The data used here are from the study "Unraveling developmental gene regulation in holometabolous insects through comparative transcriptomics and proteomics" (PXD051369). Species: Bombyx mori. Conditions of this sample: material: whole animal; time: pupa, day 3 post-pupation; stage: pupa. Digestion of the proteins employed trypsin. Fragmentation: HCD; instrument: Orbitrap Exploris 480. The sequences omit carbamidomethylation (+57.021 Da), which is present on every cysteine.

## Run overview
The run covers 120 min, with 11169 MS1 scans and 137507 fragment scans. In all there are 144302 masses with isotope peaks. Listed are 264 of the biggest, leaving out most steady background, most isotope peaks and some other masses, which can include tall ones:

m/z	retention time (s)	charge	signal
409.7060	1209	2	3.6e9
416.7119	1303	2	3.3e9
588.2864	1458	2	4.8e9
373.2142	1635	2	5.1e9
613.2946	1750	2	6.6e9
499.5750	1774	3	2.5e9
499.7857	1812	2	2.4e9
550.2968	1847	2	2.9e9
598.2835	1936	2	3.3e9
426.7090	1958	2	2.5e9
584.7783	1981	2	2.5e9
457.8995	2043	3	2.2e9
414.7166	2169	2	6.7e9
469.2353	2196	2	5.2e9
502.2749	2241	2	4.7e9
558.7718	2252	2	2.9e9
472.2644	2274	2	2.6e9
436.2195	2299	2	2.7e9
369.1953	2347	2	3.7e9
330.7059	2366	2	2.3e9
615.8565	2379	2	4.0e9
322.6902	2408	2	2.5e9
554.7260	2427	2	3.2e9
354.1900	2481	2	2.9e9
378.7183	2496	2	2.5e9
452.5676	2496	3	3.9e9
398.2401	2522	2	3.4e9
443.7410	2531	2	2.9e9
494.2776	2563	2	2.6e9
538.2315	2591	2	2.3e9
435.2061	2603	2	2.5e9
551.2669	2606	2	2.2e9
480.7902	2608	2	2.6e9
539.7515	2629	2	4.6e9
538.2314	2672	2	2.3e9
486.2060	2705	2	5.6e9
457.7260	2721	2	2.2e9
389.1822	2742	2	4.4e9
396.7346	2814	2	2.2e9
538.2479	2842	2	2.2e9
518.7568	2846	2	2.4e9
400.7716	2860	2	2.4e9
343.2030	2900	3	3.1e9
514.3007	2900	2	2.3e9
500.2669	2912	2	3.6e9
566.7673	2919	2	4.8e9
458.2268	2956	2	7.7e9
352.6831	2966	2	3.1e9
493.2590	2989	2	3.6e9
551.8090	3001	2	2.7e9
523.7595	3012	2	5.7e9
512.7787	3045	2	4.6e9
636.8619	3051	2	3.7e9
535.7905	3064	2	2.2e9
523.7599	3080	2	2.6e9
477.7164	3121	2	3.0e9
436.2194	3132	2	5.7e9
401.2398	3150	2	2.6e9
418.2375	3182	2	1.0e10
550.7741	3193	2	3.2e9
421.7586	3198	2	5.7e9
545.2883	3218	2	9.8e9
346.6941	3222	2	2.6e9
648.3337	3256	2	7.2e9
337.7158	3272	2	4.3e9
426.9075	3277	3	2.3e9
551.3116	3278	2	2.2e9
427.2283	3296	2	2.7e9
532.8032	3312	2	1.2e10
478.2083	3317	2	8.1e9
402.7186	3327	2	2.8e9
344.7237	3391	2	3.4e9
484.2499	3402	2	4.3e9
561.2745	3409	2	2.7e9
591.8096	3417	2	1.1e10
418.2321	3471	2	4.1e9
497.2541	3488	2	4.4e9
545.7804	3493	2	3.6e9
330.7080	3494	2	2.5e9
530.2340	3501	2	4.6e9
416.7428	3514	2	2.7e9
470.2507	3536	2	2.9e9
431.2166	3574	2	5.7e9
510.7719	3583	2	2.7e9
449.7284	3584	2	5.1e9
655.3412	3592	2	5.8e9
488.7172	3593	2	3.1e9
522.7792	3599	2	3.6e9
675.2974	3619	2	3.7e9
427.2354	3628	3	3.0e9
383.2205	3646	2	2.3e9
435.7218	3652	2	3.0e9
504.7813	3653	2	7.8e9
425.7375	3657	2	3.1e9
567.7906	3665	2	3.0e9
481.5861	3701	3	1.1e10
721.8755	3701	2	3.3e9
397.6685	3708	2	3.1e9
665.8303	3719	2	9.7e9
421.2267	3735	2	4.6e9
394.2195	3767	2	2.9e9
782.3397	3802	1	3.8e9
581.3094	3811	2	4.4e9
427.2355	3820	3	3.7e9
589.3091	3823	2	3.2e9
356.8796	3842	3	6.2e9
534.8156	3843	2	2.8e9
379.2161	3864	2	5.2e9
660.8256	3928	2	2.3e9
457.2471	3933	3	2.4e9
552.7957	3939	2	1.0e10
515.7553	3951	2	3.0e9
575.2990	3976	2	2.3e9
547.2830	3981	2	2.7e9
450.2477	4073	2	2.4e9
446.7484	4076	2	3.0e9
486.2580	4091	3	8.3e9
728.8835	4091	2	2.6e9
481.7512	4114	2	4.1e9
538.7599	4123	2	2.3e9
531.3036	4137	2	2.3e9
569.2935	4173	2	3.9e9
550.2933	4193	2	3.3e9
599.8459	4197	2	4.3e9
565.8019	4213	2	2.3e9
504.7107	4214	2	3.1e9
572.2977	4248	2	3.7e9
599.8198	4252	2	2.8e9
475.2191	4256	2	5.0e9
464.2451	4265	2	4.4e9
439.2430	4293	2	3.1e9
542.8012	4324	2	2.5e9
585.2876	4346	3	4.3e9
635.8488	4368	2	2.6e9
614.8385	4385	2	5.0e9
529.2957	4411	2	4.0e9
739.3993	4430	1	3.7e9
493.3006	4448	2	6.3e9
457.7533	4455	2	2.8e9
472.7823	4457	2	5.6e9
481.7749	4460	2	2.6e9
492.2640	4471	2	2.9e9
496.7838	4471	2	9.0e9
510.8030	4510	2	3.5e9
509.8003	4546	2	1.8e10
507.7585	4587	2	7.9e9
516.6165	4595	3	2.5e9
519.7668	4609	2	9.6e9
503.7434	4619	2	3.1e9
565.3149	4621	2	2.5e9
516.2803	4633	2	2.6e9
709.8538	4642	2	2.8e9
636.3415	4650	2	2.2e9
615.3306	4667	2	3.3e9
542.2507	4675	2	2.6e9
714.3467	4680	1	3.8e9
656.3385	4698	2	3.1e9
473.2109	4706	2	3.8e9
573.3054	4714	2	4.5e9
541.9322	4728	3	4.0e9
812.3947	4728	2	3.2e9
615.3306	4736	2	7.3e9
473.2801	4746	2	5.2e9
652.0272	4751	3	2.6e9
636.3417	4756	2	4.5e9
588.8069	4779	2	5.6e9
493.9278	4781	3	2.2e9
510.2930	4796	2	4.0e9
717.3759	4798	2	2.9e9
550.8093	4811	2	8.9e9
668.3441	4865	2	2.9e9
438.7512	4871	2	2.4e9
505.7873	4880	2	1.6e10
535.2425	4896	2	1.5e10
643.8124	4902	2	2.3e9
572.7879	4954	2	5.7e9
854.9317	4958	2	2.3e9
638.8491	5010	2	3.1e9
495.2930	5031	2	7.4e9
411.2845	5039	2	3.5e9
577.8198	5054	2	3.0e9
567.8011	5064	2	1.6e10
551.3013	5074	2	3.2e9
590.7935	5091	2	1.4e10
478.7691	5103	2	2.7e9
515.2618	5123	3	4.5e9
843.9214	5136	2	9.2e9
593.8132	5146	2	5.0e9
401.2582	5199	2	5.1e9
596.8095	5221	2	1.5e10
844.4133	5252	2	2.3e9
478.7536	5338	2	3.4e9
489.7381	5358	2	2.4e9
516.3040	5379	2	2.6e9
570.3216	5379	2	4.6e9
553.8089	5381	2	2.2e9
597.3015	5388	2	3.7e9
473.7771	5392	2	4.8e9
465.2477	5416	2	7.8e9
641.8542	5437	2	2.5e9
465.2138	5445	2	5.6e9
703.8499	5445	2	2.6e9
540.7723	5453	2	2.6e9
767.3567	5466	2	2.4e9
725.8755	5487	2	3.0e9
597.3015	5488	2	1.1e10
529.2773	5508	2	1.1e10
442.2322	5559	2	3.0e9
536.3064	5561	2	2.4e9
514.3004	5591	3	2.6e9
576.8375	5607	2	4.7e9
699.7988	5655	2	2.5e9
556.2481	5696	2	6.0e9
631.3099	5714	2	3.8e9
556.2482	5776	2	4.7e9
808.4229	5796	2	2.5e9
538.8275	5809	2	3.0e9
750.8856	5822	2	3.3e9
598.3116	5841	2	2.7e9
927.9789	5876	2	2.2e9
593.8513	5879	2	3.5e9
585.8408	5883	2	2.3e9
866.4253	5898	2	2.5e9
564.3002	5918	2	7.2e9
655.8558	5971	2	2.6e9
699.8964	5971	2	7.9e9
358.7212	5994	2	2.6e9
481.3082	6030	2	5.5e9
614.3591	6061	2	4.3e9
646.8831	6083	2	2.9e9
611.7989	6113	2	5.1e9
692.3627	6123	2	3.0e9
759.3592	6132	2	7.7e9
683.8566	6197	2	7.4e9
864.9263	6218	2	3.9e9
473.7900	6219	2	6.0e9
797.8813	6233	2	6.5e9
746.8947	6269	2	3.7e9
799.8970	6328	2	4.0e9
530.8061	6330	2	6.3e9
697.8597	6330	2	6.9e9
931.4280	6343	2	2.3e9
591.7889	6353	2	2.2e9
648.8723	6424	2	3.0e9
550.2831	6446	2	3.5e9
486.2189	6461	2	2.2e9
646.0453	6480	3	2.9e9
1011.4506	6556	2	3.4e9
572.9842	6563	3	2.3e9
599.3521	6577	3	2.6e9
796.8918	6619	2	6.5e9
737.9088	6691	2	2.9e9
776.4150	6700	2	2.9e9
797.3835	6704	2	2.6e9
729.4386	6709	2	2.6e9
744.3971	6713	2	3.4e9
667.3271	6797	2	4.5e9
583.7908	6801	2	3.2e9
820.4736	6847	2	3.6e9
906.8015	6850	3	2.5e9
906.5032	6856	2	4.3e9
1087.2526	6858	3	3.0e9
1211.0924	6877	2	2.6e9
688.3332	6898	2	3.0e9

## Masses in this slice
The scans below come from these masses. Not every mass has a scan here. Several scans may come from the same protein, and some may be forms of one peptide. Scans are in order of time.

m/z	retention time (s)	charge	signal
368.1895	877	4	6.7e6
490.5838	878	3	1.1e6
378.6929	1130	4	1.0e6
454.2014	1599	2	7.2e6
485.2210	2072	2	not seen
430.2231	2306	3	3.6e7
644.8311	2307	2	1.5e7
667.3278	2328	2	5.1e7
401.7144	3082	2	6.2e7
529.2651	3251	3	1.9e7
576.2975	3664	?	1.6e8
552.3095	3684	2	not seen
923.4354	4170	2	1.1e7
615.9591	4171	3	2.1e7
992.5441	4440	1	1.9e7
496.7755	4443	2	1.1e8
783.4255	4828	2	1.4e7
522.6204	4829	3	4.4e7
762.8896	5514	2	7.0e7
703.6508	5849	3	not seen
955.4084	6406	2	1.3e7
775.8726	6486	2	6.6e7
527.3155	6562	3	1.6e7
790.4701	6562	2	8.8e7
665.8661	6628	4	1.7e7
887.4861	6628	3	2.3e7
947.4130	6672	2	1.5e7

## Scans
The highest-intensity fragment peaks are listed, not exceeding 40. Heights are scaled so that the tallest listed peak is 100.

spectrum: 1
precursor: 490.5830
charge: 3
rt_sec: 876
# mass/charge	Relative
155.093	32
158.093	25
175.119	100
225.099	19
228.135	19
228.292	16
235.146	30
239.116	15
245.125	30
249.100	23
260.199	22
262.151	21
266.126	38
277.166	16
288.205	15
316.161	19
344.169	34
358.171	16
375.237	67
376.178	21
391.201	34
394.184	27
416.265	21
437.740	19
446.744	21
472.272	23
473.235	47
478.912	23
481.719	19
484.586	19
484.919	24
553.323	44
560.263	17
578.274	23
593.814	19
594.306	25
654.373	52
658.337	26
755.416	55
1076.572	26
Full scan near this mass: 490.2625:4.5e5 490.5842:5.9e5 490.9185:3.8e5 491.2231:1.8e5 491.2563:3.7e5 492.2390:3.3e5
Annotation: 175.12 -> y1 +R, 288.21 -> y2 +I, 416.27 -> y3 +Q, 553.32 -> y4 +H, 277.17 -> y4(2+), 654.37 -> y5 +T, 755.42 -> y6 +T, 446.74 -> y7(2+) +H, 1076.57 -> y9 +PS, 266.13 -> b2 +HQ, 394.18 -> b3 +Q, 578.27 -> b5 +PS, 358.17 -> b6(2+) +H, 158.09 -> y1-17, 437.74 -> y7-18(2+), 593.81 -> y10-18(2+), 594.31 -> y10-17(2+), 658.34 -> y11-17(2+), 249.10 -> b2-17, 376.18 -> b3-18, 473.24 -> b4-18, 560.26 -> b5-18, 484.59 -> parent-18(3+), 484.92 -> parent-17(3+), 225.10 -> int(SH), 239.12 -> int(HT)
Ranking:
#1 HQQPSHTTHQIR, very high, 99%
Protein: 97 kDa heat shock protein (101745384, A0A8R2C6R9)

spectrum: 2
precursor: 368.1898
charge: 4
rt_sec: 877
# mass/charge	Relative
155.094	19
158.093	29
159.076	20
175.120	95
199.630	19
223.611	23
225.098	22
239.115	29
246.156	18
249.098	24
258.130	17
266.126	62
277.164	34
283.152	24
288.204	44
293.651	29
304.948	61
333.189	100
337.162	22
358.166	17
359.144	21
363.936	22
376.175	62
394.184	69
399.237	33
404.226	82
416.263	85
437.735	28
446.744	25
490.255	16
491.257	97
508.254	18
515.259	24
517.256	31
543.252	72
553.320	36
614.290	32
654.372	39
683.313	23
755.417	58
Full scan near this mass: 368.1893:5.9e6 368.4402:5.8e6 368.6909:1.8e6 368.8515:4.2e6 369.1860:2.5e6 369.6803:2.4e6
Same neutral mass as scan 1, at another charge and at about the same time. The peaks in common include that scan's y1, y2, y3, y4, y4(2+), y5, y6 and y7(2+).
Annotation: 175.12 -> y1 +R, 288.20 -> y2 +I, 416.26 -> y3 +Q, 553.32 -> y4 +H, 277.16 -> y4(2+), 654.37 -> y5 +T, 755.42 -> y6 +T, 446.74 -> y7(2+) +H, 490.26 -> y8(2+) +S, 266.13 -> b2 +HQ, 394.18 -> b3 +Q, 358.17 -> b6(2+) +PSH, 239.12 -> b6(3+), 158.09 -> y1-17, 399.24 -> y3-17, 437.74 -> y7-18(2+), 249.10 -> b2-17, 376.18 -> b3-18, 363.94 -> parent-17(4+), 225.10 -> int(SH)
Ranking:
#1 HQQPSHTTHQIR, very high, 99%
Protein: 97 kDa heat shock protein (101745384, A0A8R2C6R9)
Likely interfering peptide: AGREEASASAR (3+), giving 246.16 -> y2, 333.19 -> y3, 404.23 -> y4, 491.26 -> y5, 543.25 -> b5, 614.29 -> b6

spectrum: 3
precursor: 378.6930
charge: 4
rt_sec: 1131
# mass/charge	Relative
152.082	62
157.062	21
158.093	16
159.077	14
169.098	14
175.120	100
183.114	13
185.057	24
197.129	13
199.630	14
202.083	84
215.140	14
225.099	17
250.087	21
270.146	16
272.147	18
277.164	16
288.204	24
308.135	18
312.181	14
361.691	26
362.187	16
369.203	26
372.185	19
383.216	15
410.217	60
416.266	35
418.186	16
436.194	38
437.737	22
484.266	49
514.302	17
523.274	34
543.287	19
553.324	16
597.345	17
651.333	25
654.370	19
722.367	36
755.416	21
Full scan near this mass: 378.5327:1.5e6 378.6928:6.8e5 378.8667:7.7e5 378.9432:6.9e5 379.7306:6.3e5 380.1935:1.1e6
Relative to scan 2, this peptide measures about 42.01 Da heavier. Shared peaks include scan 2's y1, y2, y3, y4, y4(2+), y5 and y6. Moved by the same mass: that scan's b2 to 308.14, b3 to 436.19.
Annotation: 175.12 -> y1 +R, 288.20 -> y2 +I, 416.27 -> y3 +Q, 553.32 -> y4 +H, 277.16 -> y4(2+), 654.37 -> y5 +T, 755.42 -> y6 +T, 308.14 -> b2 +[Acetyl]-HQ, 436.19 -> b3 +Q, 158.09 -> y1-17, 369.20 -> y6-18(2+), 437.74 -> y7-18(2+), 418.19 -> b3-18, 152.08 -> a1, 225.10 -> int(SH)
Ranking:
#1 [Acetyl]-HQQPSHTTHQIR, high, 85%
Protein: 97 kDa heat shock protein (101745384, A0A8R2C6R9)

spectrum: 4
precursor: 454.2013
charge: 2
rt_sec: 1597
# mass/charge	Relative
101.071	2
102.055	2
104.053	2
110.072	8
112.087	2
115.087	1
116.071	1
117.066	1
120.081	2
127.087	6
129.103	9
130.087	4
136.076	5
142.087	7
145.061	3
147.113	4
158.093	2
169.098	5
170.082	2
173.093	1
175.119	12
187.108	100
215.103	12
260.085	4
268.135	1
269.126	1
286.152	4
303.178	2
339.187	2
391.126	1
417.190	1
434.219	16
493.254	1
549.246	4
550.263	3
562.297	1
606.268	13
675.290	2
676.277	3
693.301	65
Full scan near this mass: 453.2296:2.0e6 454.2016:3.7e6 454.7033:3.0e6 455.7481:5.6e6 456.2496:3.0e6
Annotation: 175.12 -> y1 +R, 303.18 -> y2 +Q, 434.22 -> y3 +M, 549.25 -> y4 +D, 606.27 -> y5 +G, 693.30 -> y6 +S, 215.10 -> b2 +DV, 158.09 -> y1-17, 286.15 -> y2-17, 417.19 -> y3-17, 675.29 -> y6-18, 676.28 -> y6-17, 187.11 -> a2, 117.07 -> int(SG-28), 145.06 -> int(SG), 391.13 -> int(SGDM), 101.07 -> Q immonium, 104.05 -> M immonium, 112.09 -> R-17 immonium
Ranking:
#1 DVSGDMQR, very high, 98%
Protein: 97 kDa heat shock protein (101745384, A0A8R2C6R9)

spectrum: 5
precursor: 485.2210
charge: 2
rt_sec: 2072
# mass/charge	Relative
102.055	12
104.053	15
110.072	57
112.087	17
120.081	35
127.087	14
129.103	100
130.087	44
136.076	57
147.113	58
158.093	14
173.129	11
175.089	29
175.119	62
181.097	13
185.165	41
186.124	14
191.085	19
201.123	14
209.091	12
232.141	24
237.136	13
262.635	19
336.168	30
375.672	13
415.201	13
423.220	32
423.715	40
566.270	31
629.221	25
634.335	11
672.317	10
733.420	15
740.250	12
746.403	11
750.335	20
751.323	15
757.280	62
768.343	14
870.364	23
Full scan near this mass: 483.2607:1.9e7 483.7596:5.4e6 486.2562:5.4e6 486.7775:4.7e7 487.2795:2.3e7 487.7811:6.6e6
Annotation: -
Ranking: not identified

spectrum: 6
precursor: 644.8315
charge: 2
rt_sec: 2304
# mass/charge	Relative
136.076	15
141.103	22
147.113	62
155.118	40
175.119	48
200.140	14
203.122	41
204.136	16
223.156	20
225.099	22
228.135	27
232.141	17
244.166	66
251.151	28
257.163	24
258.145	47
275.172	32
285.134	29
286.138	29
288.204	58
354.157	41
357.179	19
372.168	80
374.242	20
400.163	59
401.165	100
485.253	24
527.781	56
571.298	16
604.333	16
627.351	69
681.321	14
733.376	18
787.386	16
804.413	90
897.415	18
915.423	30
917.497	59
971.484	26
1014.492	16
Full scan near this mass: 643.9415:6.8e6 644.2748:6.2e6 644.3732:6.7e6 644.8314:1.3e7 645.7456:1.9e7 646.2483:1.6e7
Annotation: 147.11 -> y1 +K, 275.17 -> y2 +Q, 374.24 -> y3 +V, 604.33 -> y5 +TE, 733.38 -> y6 +E, 804.41 -> y7 +A, 917.50 -> y8 +L, 527.78 -> y9(2+) +H, 571.30 -> y10(2+) +S, 372.17 -> b3 +FSH, 485.25 -> b4 +L, 915.42 -> b8, 1014.49 -> b9 +V, 257.16 -> y2-18, 258.15 -> y2-17, 787.39 -> y7-17, 354.16 -> b3-18, 897.42 -> b8-18, 200.14 -> int(VQ-28), 223.16 -> int(HL-28), 225.10 -> int(SH), 228.14 -> int(VQ), 251.15 -> int(HL), 357.18 -> int(EVQ)
Ranking:
#1 FSHLAETEVQK, very high, 99%
Protein: 97 kDa heat shock protein (101745384, A0A8R2C6R9)

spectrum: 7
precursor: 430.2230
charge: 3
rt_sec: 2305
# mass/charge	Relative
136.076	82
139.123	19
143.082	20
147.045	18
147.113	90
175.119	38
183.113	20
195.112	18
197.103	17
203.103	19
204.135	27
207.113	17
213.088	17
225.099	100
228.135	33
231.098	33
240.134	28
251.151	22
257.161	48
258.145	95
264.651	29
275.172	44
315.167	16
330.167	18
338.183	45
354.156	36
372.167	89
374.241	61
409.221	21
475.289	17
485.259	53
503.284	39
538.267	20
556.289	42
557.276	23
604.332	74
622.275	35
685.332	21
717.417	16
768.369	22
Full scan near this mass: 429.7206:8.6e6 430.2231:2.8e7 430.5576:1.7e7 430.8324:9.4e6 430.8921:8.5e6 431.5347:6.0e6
The same neutral mass as scan 6, at another charge and at about the same time. Recurring here: scan 6's b3, y1, y2, y3 and y5.
Annotation: 147.11 -> y1 +K, 275.17 -> y2 +Q, 374.24 -> y3 +V, 503.28 -> y4 +E, 604.33 -> y5 +T, 372.17 -> b3 +FSH, 556.29 -> b5 +LA, 685.33 -> b6 +E, 257.16 -> y2-18, 258.15 -> y2-17, 354.16 -> b3-18, 768.37 -> b7-18, 207.11 -> a2, 197.10 -> int(SH-28), 203.10 -> int(ET-28), 213.09 -> int(ET-18), 225.10 -> int(SH), 228.14 -> int(VQ), 231.10 -> int(ET), 251.15 -> int(HL), 330.17 -> int(TEV), 338.18 -> int(SHL), 409.22 -> int(SHLA)
Ranking:
#1 FSHLAETEVQK, very high, 99%
Protein: 97 kDa heat shock protein (101745384, A0A8R2C6R9)

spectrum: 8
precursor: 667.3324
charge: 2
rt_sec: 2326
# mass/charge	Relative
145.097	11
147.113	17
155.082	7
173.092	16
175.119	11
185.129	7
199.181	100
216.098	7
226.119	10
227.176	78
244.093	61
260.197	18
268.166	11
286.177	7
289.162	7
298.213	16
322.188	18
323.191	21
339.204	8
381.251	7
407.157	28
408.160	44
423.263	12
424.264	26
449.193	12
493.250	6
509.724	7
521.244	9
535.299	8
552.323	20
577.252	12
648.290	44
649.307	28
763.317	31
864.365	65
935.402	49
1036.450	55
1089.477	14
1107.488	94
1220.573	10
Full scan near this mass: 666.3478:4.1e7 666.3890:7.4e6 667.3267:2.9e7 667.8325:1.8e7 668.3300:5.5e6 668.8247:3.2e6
Annotation: 175.12 -> y1 +R, 289.16 -> y3 +GG, 449.19 -> y4 +C, 577.25 -> y5 +Q, 648.29 -> y6 +A, 763.32 -> y7 +D, 864.37 -> y8 +T, 935.40 -> y9 +A, 1036.45 -> y10 +T, 1107.49 -> y11 +A, 1220.57 -> y12 +L, 227.18 -> b2 +IL, 298.21 -> b3 +A, 509.72 -> y10-18(2+), 1089.48 -> y11-18, 381.25 -> b4-18, 199.18 -> a2, 145.10 -> int(AT-28), 155.08 -> int(AT-18), 173.09 -> int(AT), 185.13 -> int(LA), 268.17 -> int(LAT-18), 286.18 -> int(LAT)
Ranking:
#1 ILATATDAQCGGR, very high, 99%
Protein: 97 kDa heat shock protein (101745384, A0A8R2C6R9)

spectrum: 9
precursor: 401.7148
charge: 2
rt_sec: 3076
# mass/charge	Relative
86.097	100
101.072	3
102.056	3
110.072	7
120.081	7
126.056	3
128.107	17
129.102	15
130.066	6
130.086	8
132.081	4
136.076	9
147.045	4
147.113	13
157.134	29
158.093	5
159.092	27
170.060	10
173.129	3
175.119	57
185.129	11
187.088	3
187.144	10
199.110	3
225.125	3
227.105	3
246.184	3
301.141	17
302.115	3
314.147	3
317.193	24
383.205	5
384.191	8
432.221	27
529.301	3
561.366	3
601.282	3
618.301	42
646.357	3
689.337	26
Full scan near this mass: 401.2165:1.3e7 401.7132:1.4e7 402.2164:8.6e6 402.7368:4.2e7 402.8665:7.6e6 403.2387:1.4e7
Annotation: 175.12 -> y1 +R, 317.19 -> y3 +AA, 432.22 -> y4 +D, 618.30 -> y5 +W, 689.34 -> y6 +A, 185.13 -> b2 +LA, 158.09 -> y1-17, 301.14 -> y5-17(2+), 157.13 -> a2, 302.12 -> int(WD), 86.10 -> L/I immonium, 159.09 -> W immonium
Ranking:
#1 LAWDAAR, very high, 98%
Protein: 97 kDa heat shock protein (101745384, A0A8R2C6R9)

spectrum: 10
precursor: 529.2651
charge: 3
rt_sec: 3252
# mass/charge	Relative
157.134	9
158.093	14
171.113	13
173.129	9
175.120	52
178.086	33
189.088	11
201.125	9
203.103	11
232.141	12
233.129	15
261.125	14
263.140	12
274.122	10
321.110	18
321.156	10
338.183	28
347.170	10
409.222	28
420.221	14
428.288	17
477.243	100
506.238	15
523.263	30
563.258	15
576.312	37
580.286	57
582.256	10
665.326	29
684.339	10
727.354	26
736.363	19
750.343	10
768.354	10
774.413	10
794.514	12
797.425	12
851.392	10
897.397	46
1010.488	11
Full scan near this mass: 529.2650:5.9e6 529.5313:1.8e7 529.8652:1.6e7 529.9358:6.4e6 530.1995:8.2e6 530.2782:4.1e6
Annotation: 175.12 -> y1 +R, 420.22 -> y4 +GST, 477.24 -> y5 +G, 576.31 -> y6 +V, 582.26 -> b5, 768.35 -> b7 +SV, 897.40 -> b8 +E, 1010.49 -> b9 +I, 158.09 -> y1-17, 750.34 -> b7-18, 189.09 -> a2, 523.26 -> parent-18(3+), 338.18 -> int(IHS)
Ranking:
#1 SEDIHSVEIVGGSTR, very high, 99%
Protein: 97 kDa heat shock protein (101745384, A0A8R2C6R9)

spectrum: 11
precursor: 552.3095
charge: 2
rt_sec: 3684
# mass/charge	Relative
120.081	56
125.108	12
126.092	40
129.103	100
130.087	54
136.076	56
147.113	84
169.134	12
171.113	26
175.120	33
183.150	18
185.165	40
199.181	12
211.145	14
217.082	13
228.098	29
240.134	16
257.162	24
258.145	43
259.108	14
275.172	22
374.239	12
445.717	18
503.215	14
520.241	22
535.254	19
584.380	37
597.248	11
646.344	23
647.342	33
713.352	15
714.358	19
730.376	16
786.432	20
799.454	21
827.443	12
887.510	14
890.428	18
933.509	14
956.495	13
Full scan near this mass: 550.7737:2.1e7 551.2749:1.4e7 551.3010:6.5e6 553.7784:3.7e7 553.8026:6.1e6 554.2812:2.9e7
Annotation: 147.11 -> y1 +K, 275.17 -> y2 +Q, 374.24 -> y3 +V, 584.38 -> y5 +PL, 786.43 -> y7 +SD, 933.51 -> y8 +F, 171.11 -> b1 +[Acetyl]-K, 520.24 -> b4 +FSD, 730.38 -> b6 +PL, 129.10 -> y1-18, 130.09 -> y1-17, 257.16 -> y2-18, 258.15 -> y2-17, 503.22 -> b4-17, 713.35 -> b6-17, 183.15 -> int(PL-28), 211.15 -> int(PL), 120.08 -> F immonium
Ranking:
#1 [Acetyl]-KFSDPLVQK, high, 90%
Protein: 97 kDa heat shock protein (101745384, A0A8R2C6R9)

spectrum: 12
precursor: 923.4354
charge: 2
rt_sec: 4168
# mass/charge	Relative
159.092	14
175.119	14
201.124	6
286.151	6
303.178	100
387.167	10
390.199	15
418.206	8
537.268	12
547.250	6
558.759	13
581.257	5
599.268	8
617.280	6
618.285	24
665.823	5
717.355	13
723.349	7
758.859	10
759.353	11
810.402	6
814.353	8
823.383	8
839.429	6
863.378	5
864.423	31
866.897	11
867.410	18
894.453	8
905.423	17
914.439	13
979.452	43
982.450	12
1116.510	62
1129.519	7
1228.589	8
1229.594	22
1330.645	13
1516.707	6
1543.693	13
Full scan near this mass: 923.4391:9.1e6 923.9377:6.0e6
Annotation: 175.12 -> y1 +R, 303.18 -> y2 +Q, 418.21 -> y3 +D, 547.25 -> y4 +E, 618.29 -> y5 +A, 717.36 -> y6 +V, 864.42 -> y7 +F, 979.45 -> y8 +D, 1116.51 -> y9 +H, 558.76 -> y9(2+), 1229.59 -> y10 +L, 1330.65 -> y11 +T, 665.82 -> y11(2+), 1516.71 -> y13 +GE, 758.86 -> y13(2+), 823.38 -> y14(2+) +E, 866.90 -> y15(2+) +S, 201.12 -> b2 +LS, 617.28 -> b6, 982.45 -> b9 +LHD, 1129.52 -> b10 +F, 1228.59 -> b11 +V, 1543.69 -> b14 +AED, 286.15 -> y2-17, 599.27 -> b6-18, 914.44 -> parent-18(2+)
Ranking:
#1 LSEGETLHDFVAEDQR, very high, 99%
Protein: 97 kDa heat shock protein (101745384, A0A8R2C6R9)

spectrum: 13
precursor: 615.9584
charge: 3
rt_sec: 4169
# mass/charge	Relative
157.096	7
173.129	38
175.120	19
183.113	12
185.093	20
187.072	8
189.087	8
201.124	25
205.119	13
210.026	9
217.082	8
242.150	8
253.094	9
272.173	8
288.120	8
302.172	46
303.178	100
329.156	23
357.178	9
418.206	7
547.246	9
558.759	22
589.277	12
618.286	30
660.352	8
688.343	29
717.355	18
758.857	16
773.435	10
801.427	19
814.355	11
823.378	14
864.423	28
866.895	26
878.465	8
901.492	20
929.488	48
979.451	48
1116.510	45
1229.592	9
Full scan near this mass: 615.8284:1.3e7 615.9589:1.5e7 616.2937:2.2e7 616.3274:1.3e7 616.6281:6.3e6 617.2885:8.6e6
The same neutral mass as scan 12, in a different charge state and at about the same time. Shared peaks include scan 12's y7, y8, y9, y9(2+), y10, y13(2+), y14(2+) and y15(2+).
Annotation: 175.12 -> y1 +R, 303.18 -> y2 +Q, 418.21 -> y3 +D, 547.25 -> y4 +E, 618.29 -> y5 +A, 717.36 -> y6 +V, 864.42 -> y7 +F, 979.45 -> y8 +D, 1116.51 -> y9 +H, 558.76 -> y9(2+), 1229.59 -> y10 +L, 758.86 -> y13(2+) +GET, 823.38 -> y14(2+) +E, 866.90 -> y15(2+) +S, 201.12 -> b2 +LS, 183.11 -> b2-18, 173.13 -> a2, 302.17 -> a3, 187.07 -> int(EG), 189.09 -> int(SE-28), 217.08 -> int(SE), 253.09 -> int(HD), 288.12 -> int(GET)
Ranking:
#1 LSEGETLHDFVAEDQR, very high, 99%
Protein: 97 kDa heat shock protein (101745384, A0A8R2C6R9)

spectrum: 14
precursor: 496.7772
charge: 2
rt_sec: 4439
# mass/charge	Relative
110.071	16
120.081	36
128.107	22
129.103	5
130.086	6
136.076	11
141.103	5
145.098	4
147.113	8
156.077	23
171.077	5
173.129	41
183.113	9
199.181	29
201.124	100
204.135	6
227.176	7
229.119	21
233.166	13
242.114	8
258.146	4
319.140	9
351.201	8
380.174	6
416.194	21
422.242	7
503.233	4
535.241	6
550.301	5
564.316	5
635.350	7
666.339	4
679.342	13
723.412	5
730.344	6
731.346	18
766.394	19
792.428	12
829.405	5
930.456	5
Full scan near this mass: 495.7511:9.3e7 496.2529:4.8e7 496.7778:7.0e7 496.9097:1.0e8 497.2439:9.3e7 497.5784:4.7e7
Annotation: 147.11 -> y1 +K, 204.14 -> y2 +G, 351.20 -> y3 +F, 422.24 -> y4 +A, 550.30 -> y5 +Q, 679.34 -> y6 +E, 792.43 -> y7 +I, 201.12 -> b2 +SL, 129.10 -> y1-18, 130.09 -> y1-17, 183.11 -> b2-18, 829.41 -> b8-17, 173.13 -> a2, 199.18 -> int(LI-28), 227.18 -> int(LI), 120.08 -> F immonium
Ranking:
#1 SLIEQAFGK, very high, 99%
Protein: 97 kDa heat shock protein (101745384, A0A8R2C6R9)

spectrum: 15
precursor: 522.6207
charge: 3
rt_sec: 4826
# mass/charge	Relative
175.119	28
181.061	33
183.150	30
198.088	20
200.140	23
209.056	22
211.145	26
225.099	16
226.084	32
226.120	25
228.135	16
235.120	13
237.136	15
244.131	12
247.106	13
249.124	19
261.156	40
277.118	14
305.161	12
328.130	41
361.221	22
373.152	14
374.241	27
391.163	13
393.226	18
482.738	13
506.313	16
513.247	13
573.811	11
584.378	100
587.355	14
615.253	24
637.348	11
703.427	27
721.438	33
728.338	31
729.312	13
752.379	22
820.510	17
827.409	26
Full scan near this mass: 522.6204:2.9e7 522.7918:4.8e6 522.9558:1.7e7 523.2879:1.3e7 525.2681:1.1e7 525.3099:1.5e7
Annotation: 261.16 -> y2 +NK, 374.24 -> y3 +L, 584.38 -> y5 +PI, 721.44 -> y6 +H, 361.22 -> y6(2+), 820.51 -> y7 +V, 244.13 -> y2-17, 225.10 -> b2-18, 226.08 -> b2-17, 373.15 -> b3-17, 615.25 -> b5-18, 728.34 -> b6-18, 827.41 -> b7-18, 482.74 -> b8-18(2+), 183.15 -> int(PI-28), 200.14 -> int(NL-28), 211.15 -> int(PI), 228.14 -> int(NL), 235.12 -> int(HP), 237.14 -> int(VH), 249.12 -> int(FE-28), 277.12 -> int(FE), 391.16 -> int(NFE)
Ranking:
#1 QNFENLVHPILNK, high, 90%
Protein: 97 kDa heat shock protein (101745384, A0A8R2C6R9)

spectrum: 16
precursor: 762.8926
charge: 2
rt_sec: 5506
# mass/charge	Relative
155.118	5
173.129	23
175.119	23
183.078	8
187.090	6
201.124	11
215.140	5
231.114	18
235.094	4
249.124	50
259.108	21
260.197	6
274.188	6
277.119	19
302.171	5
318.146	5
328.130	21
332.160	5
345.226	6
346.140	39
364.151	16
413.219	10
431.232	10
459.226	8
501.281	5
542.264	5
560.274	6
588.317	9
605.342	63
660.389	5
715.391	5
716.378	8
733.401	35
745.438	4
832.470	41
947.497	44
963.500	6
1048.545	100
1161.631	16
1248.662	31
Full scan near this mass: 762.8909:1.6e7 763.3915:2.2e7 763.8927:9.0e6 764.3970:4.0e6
Annotation: 175.12 -> y1 +R, 274.19 -> y2 +V, 345.23 -> y3 +A, 605.34 -> y5 +PY, 733.40 -> y6 +Q, 832.47 -> y7 +V, 947.50 -> y8 +D, 1048.55 -> y9 +T, 1161.63 -> y10 +I, 1248.66 -> y11 +S, 277.12 -> b2 +EF, 364.15 -> b3 +S, 588.32 -> y5-17, 716.38 -> y6-17, 259.11 -> b2-18, 346.14 -> b3-18, 459.23 -> b4-18, 560.27 -> b5-18, 249.12 -> a2, 173.13 -> int(SI-28), 201.12 -> int(SI), 215.14 -> int(IT), 302.17 -> int(SIT), 332.16 -> int(PYA), 431.23 -> int(PYAV)
Ranking:
#1 EFSITDVQPYAVR, very high, 99%
Protein: 97 kDa heat shock protein (101745384, A0A8R2C6R9)

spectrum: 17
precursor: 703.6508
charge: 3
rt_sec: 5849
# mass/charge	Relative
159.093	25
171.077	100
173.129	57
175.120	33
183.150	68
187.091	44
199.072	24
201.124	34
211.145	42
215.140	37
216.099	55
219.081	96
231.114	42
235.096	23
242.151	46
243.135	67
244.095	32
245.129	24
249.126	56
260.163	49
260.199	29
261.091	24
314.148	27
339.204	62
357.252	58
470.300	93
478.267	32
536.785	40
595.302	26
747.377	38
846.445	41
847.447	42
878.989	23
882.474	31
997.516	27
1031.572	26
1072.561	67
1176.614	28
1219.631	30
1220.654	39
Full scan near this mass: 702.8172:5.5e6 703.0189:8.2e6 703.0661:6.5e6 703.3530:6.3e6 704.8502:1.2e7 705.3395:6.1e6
Annotation: 478.27 -> y4, 1072.56 -> y10, 536.79 -> y10(2+), 1219.63 -> y11 +F, 244.10 -> b2 +NE, 216.10 -> a2
Ranking:
#1 NEDGDMEVFPAFHAAPFSK, low, 60%
Protein: 97 kDa heat shock protein (101745384, A0A8R2C6R9), if the peptide is right

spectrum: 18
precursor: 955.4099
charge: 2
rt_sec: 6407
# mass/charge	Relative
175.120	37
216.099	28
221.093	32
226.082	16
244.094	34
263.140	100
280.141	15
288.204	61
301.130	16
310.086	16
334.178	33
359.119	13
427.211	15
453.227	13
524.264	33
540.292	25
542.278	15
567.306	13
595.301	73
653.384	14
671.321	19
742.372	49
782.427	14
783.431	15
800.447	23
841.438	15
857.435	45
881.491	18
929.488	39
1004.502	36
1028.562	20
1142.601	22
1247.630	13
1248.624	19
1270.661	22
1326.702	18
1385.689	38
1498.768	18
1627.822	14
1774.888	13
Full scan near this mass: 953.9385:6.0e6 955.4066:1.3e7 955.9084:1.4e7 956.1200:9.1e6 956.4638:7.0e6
Annotation: 263.14 -> y2 +PF, 334.18 -> y3 +A, 542.28 -> y5 +HA, 857.44 -> y8 +PAF, 1004.50 -> y9 +F, 244.09 -> b2 +NE, 359.12 -> b3 +D, 226.08 -> b2-18, 216.10 -> a2, 280.14 -> int(HAA), 427.21 -> int(AFHA), 453.23 -> int(PAFH), 524.26 -> int(PAFHA), 595.30 -> int(PAFHAA)
Ranking:
#1 NEDGDM[Oxidation]EVFPAFHAAPF, high, 90%
Protein: 97 kDa heat shock protein (101745384, A0A8R2C6R9)

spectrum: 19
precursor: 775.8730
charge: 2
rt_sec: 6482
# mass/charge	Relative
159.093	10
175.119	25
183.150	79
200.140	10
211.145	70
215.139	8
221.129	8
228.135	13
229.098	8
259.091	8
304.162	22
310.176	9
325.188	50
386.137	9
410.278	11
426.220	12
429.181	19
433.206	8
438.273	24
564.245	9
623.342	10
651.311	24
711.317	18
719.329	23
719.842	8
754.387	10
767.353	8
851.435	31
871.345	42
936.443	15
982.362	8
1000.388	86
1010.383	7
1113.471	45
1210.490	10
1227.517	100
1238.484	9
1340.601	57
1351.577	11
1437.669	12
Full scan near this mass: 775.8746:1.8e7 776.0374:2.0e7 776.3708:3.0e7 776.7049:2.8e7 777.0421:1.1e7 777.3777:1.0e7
Annotation: 175.12 -> y1 +R, 304.16 -> y2 +E, 433.21 -> y3 +E, 564.25 -> y4 +M, 711.32 -> y5 +F, 871.35 -> y6 +C, 1000.39 -> y7 +E, 1113.47 -> y8 +I, 1227.52 -> y9 +N, 1340.60 -> y10 +L, 719.33 -> y11(2+) +P, 211.15 -> b2 +LP, 438.27 -> b4 +LN, 1210.49 -> y9-17, 183.15 -> a2, 410.28 -> a4, 767.35 -> parent-17(2+), 200.14 -> int(LN-28), 228.14 -> int(LN), 259.09 -> int(EE), 325.19 -> int(PLN)
Ranking:
#1 LPLNIECFMEER, very high, 99%
Protein: 97 kDa heat shock protein (101745384, A0A8R2C6R9)

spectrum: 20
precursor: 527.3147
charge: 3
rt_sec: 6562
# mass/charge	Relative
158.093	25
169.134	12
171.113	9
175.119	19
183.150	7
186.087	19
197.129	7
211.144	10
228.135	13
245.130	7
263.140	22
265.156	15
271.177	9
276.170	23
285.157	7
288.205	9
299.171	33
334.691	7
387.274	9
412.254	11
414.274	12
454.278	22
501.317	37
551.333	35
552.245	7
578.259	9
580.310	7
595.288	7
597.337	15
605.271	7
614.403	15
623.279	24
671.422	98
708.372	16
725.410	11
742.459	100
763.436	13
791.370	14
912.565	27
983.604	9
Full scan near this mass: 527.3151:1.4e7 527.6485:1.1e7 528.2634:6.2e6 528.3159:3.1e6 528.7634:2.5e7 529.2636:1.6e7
Annotation: 175.12 -> y1 +R, 288.21 -> y2 +L, 387.27 -> y3 +V, 501.32 -> y4 +N, 614.40 -> y5 +L, 671.42 -> y6 +G, 742.46 -> y7 +A, 912.57 -> y9 +GI, 983.60 -> y10 +A, 186.09 -> b2 +NA, 299.17 -> b3 +L, 412.25 -> b4 +L, 597.34 -> b6 +NA, 580.31 -> b6-17, 708.37 -> b8-17, 158.09 -> a2, 271.18 -> a3, 171.11 -> int(GI), 228.14 -> int(LN), 285.16 -> int(GLN)
Ranking:
#1 NALLNAAGIAGLNVLR, very high, 99%
Protein: 97 kDa heat shock protein (101745384, A0A8R2C6R9)

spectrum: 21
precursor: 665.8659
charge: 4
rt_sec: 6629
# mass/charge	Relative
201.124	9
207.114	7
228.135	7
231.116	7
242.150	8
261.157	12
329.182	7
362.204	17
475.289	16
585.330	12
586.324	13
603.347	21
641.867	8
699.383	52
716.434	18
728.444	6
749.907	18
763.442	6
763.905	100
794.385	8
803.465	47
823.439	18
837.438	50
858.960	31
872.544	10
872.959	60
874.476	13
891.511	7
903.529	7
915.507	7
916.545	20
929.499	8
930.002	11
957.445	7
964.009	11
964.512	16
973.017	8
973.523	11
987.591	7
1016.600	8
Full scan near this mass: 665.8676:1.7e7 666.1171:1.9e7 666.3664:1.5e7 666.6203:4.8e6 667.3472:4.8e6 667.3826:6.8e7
Annotation: 261.16 -> y2 +NK, 362.20 -> y3 +T, 475.29 -> y4 +L, 603.35 -> y5 +Q, 716.43 -> y6 +I, 803.47 -> y7 +S, 916.55 -> y8 +L, 987.59 -> y9 +A, 858.96 -> y16(2+), 585.33 -> b10(2+), 641.87 -> b11(2+) +L, 699.38 -> b12(2+) +D, 763.91 -> b13(2+) +E, 837.44 -> b14(2+) +F, 872.96 -> b15(2+) +A, 929.50 -> b16(2+) +L, 973.02 -> b17(2+) +S, 586.32 -> y5-17, 964.01 -> b17-18(2+), 964.51 -> b17-17(2+), 201.12 -> int(LS), 242.15 -> int(IQ), 329.18 -> int(SIQ), 930.00 -> b16(2+) 13C, 973.52 -> b17(2+) 13C
Ranking:
#1 RLEFELRPGALDEFALSIQLTNK, very high, 99%
Protein: 97 kDa heat shock protein (101745384, A0A8R2C6R9)

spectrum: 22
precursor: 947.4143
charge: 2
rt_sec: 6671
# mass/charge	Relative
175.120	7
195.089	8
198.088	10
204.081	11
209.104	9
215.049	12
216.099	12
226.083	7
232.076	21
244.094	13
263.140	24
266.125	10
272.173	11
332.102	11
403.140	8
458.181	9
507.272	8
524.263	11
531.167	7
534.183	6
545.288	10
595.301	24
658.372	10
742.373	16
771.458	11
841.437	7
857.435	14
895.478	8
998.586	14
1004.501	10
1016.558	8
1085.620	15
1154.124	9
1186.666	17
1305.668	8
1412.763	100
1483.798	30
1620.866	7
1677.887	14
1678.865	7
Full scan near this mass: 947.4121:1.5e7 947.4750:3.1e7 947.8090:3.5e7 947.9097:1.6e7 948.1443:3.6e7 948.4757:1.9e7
Relative to scan 18, this peptide measures about 15.99 Da lighter. Recurring here: scan 18's b2, y2, y8 and y9.
Annotation: 263.14 -> y2 +PF, 857.44 -> y8, 1004.50 -> y9 +F, 244.09 -> b2 +NE, 531.17 -> b5 +DGD, 226.08 -> b2-18, 216.10 -> a2
Ranking:
#1 NEDGDMEVFPAFHAAPF, high, 90%
Protein: 97 kDa heat shock protein (101745384, A0A8R2C6R9)

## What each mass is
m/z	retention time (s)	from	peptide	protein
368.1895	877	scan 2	HQQPSHTTHQIR	97 kDa heat shock protein (A0A8R2C6R9)
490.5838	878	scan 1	HQQPSHTTHQIR	97 kDa heat shock protein (A0A8R2C6R9)
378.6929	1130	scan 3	[Acetyl]-HQQPSHTTHQIR	97 kDa heat shock protein (A0A8R2C6R9)
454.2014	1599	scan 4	DVSGDMQR	97 kDa heat shock protein (A0A8R2C6R9)
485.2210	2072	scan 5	not assigned	-
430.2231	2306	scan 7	FSHLAETEVQK	97 kDa heat shock protein (A0A8R2C6R9)
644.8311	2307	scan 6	FSHLAETEVQK	97 kDa heat shock protein (A0A8R2C6R9)
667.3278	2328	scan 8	ILATATDAQCGGR	97 kDa heat shock protein (A0A8R2C6R9)
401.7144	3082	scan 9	LAWDAAR	97 kDa heat shock protein (A0A8R2C6R9)
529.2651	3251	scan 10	SEDIHSVEIVGGSTR	97 kDa heat shock protein (A0A8R2C6R9)
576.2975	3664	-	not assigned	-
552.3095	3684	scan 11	[Acetyl]-KFSDPLVQK	97 kDa heat shock protein (A0A8R2C6R9)
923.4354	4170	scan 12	LSEGETLHDFVAEDQR	97 kDa heat shock protein (A0A8R2C6R9)
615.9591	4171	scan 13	LSEGETLHDFVAEDQR	97 kDa heat shock protein (A0A8R2C6R9)
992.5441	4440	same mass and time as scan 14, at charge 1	SLIEQAFGK	97 kDa heat shock protein (A0A8R2C6R9)
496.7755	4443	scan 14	SLIEQAFGK	97 kDa heat shock protein (A0A8R2C6R9)
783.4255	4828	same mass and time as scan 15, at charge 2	QNFENLVHPILNK	97 kDa heat shock protein (A0A8R2C6R9)
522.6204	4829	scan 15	QNFENLVHPILNK	97 kDa heat shock protein (A0A8R2C6R9)
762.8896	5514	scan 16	EFSITDVQPYAVR	97 kDa heat shock protein (A0A8R2C6R9)
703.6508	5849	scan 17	NEDGDMEVFPAFHAAPFSK (uncertain)	97 kDa heat shock protein (A0A8R2C6R9), if the peptide is right
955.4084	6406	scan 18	NEDGDM[Oxidation]EVFPAFHAAPF	97 kDa heat shock protein (A0A8R2C6R9)
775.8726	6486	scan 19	LPLNIECFMEER	97 kDa heat shock protein (A0A8R2C6R9)
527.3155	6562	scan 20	NALLNAAGIAGLNVLR	97 kDa heat shock protein (A0A8R2C6R9)
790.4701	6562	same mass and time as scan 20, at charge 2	NALLNAAGIAGLNVLR	97 kDa heat shock protein (A0A8R2C6R9)
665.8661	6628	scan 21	RLEFELRPGALDEFALSIQLTNK	97 kDa heat shock protein (A0A8R2C6R9)
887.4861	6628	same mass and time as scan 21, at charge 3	RLEFELRPGALDEFALSIQLTNK	97 kDa heat shock protein (A0A8R2C6R9)
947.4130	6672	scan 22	NEDGDMEVFPAFHAAPF	97 kDa heat shock protein (A0A8R2C6R9)

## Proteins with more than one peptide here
- Scans 1, 2, 3, 4, 6, 7, 8, 9, 10, 11, 12, 13, 14, 15, 16, 18, 19, 20, 21 and 22: 15 peptides of 97 kDa heat shock protein (101745384, A0A8R2C6R9). These scans cover residues 77-85, 157-172, 225-237, 287-306, 335-349, 355-363, 394-430, 647-662, 706-728, 740-750, 775-786 and 790-802 of its 840 residues. Scan 17 may belong here too.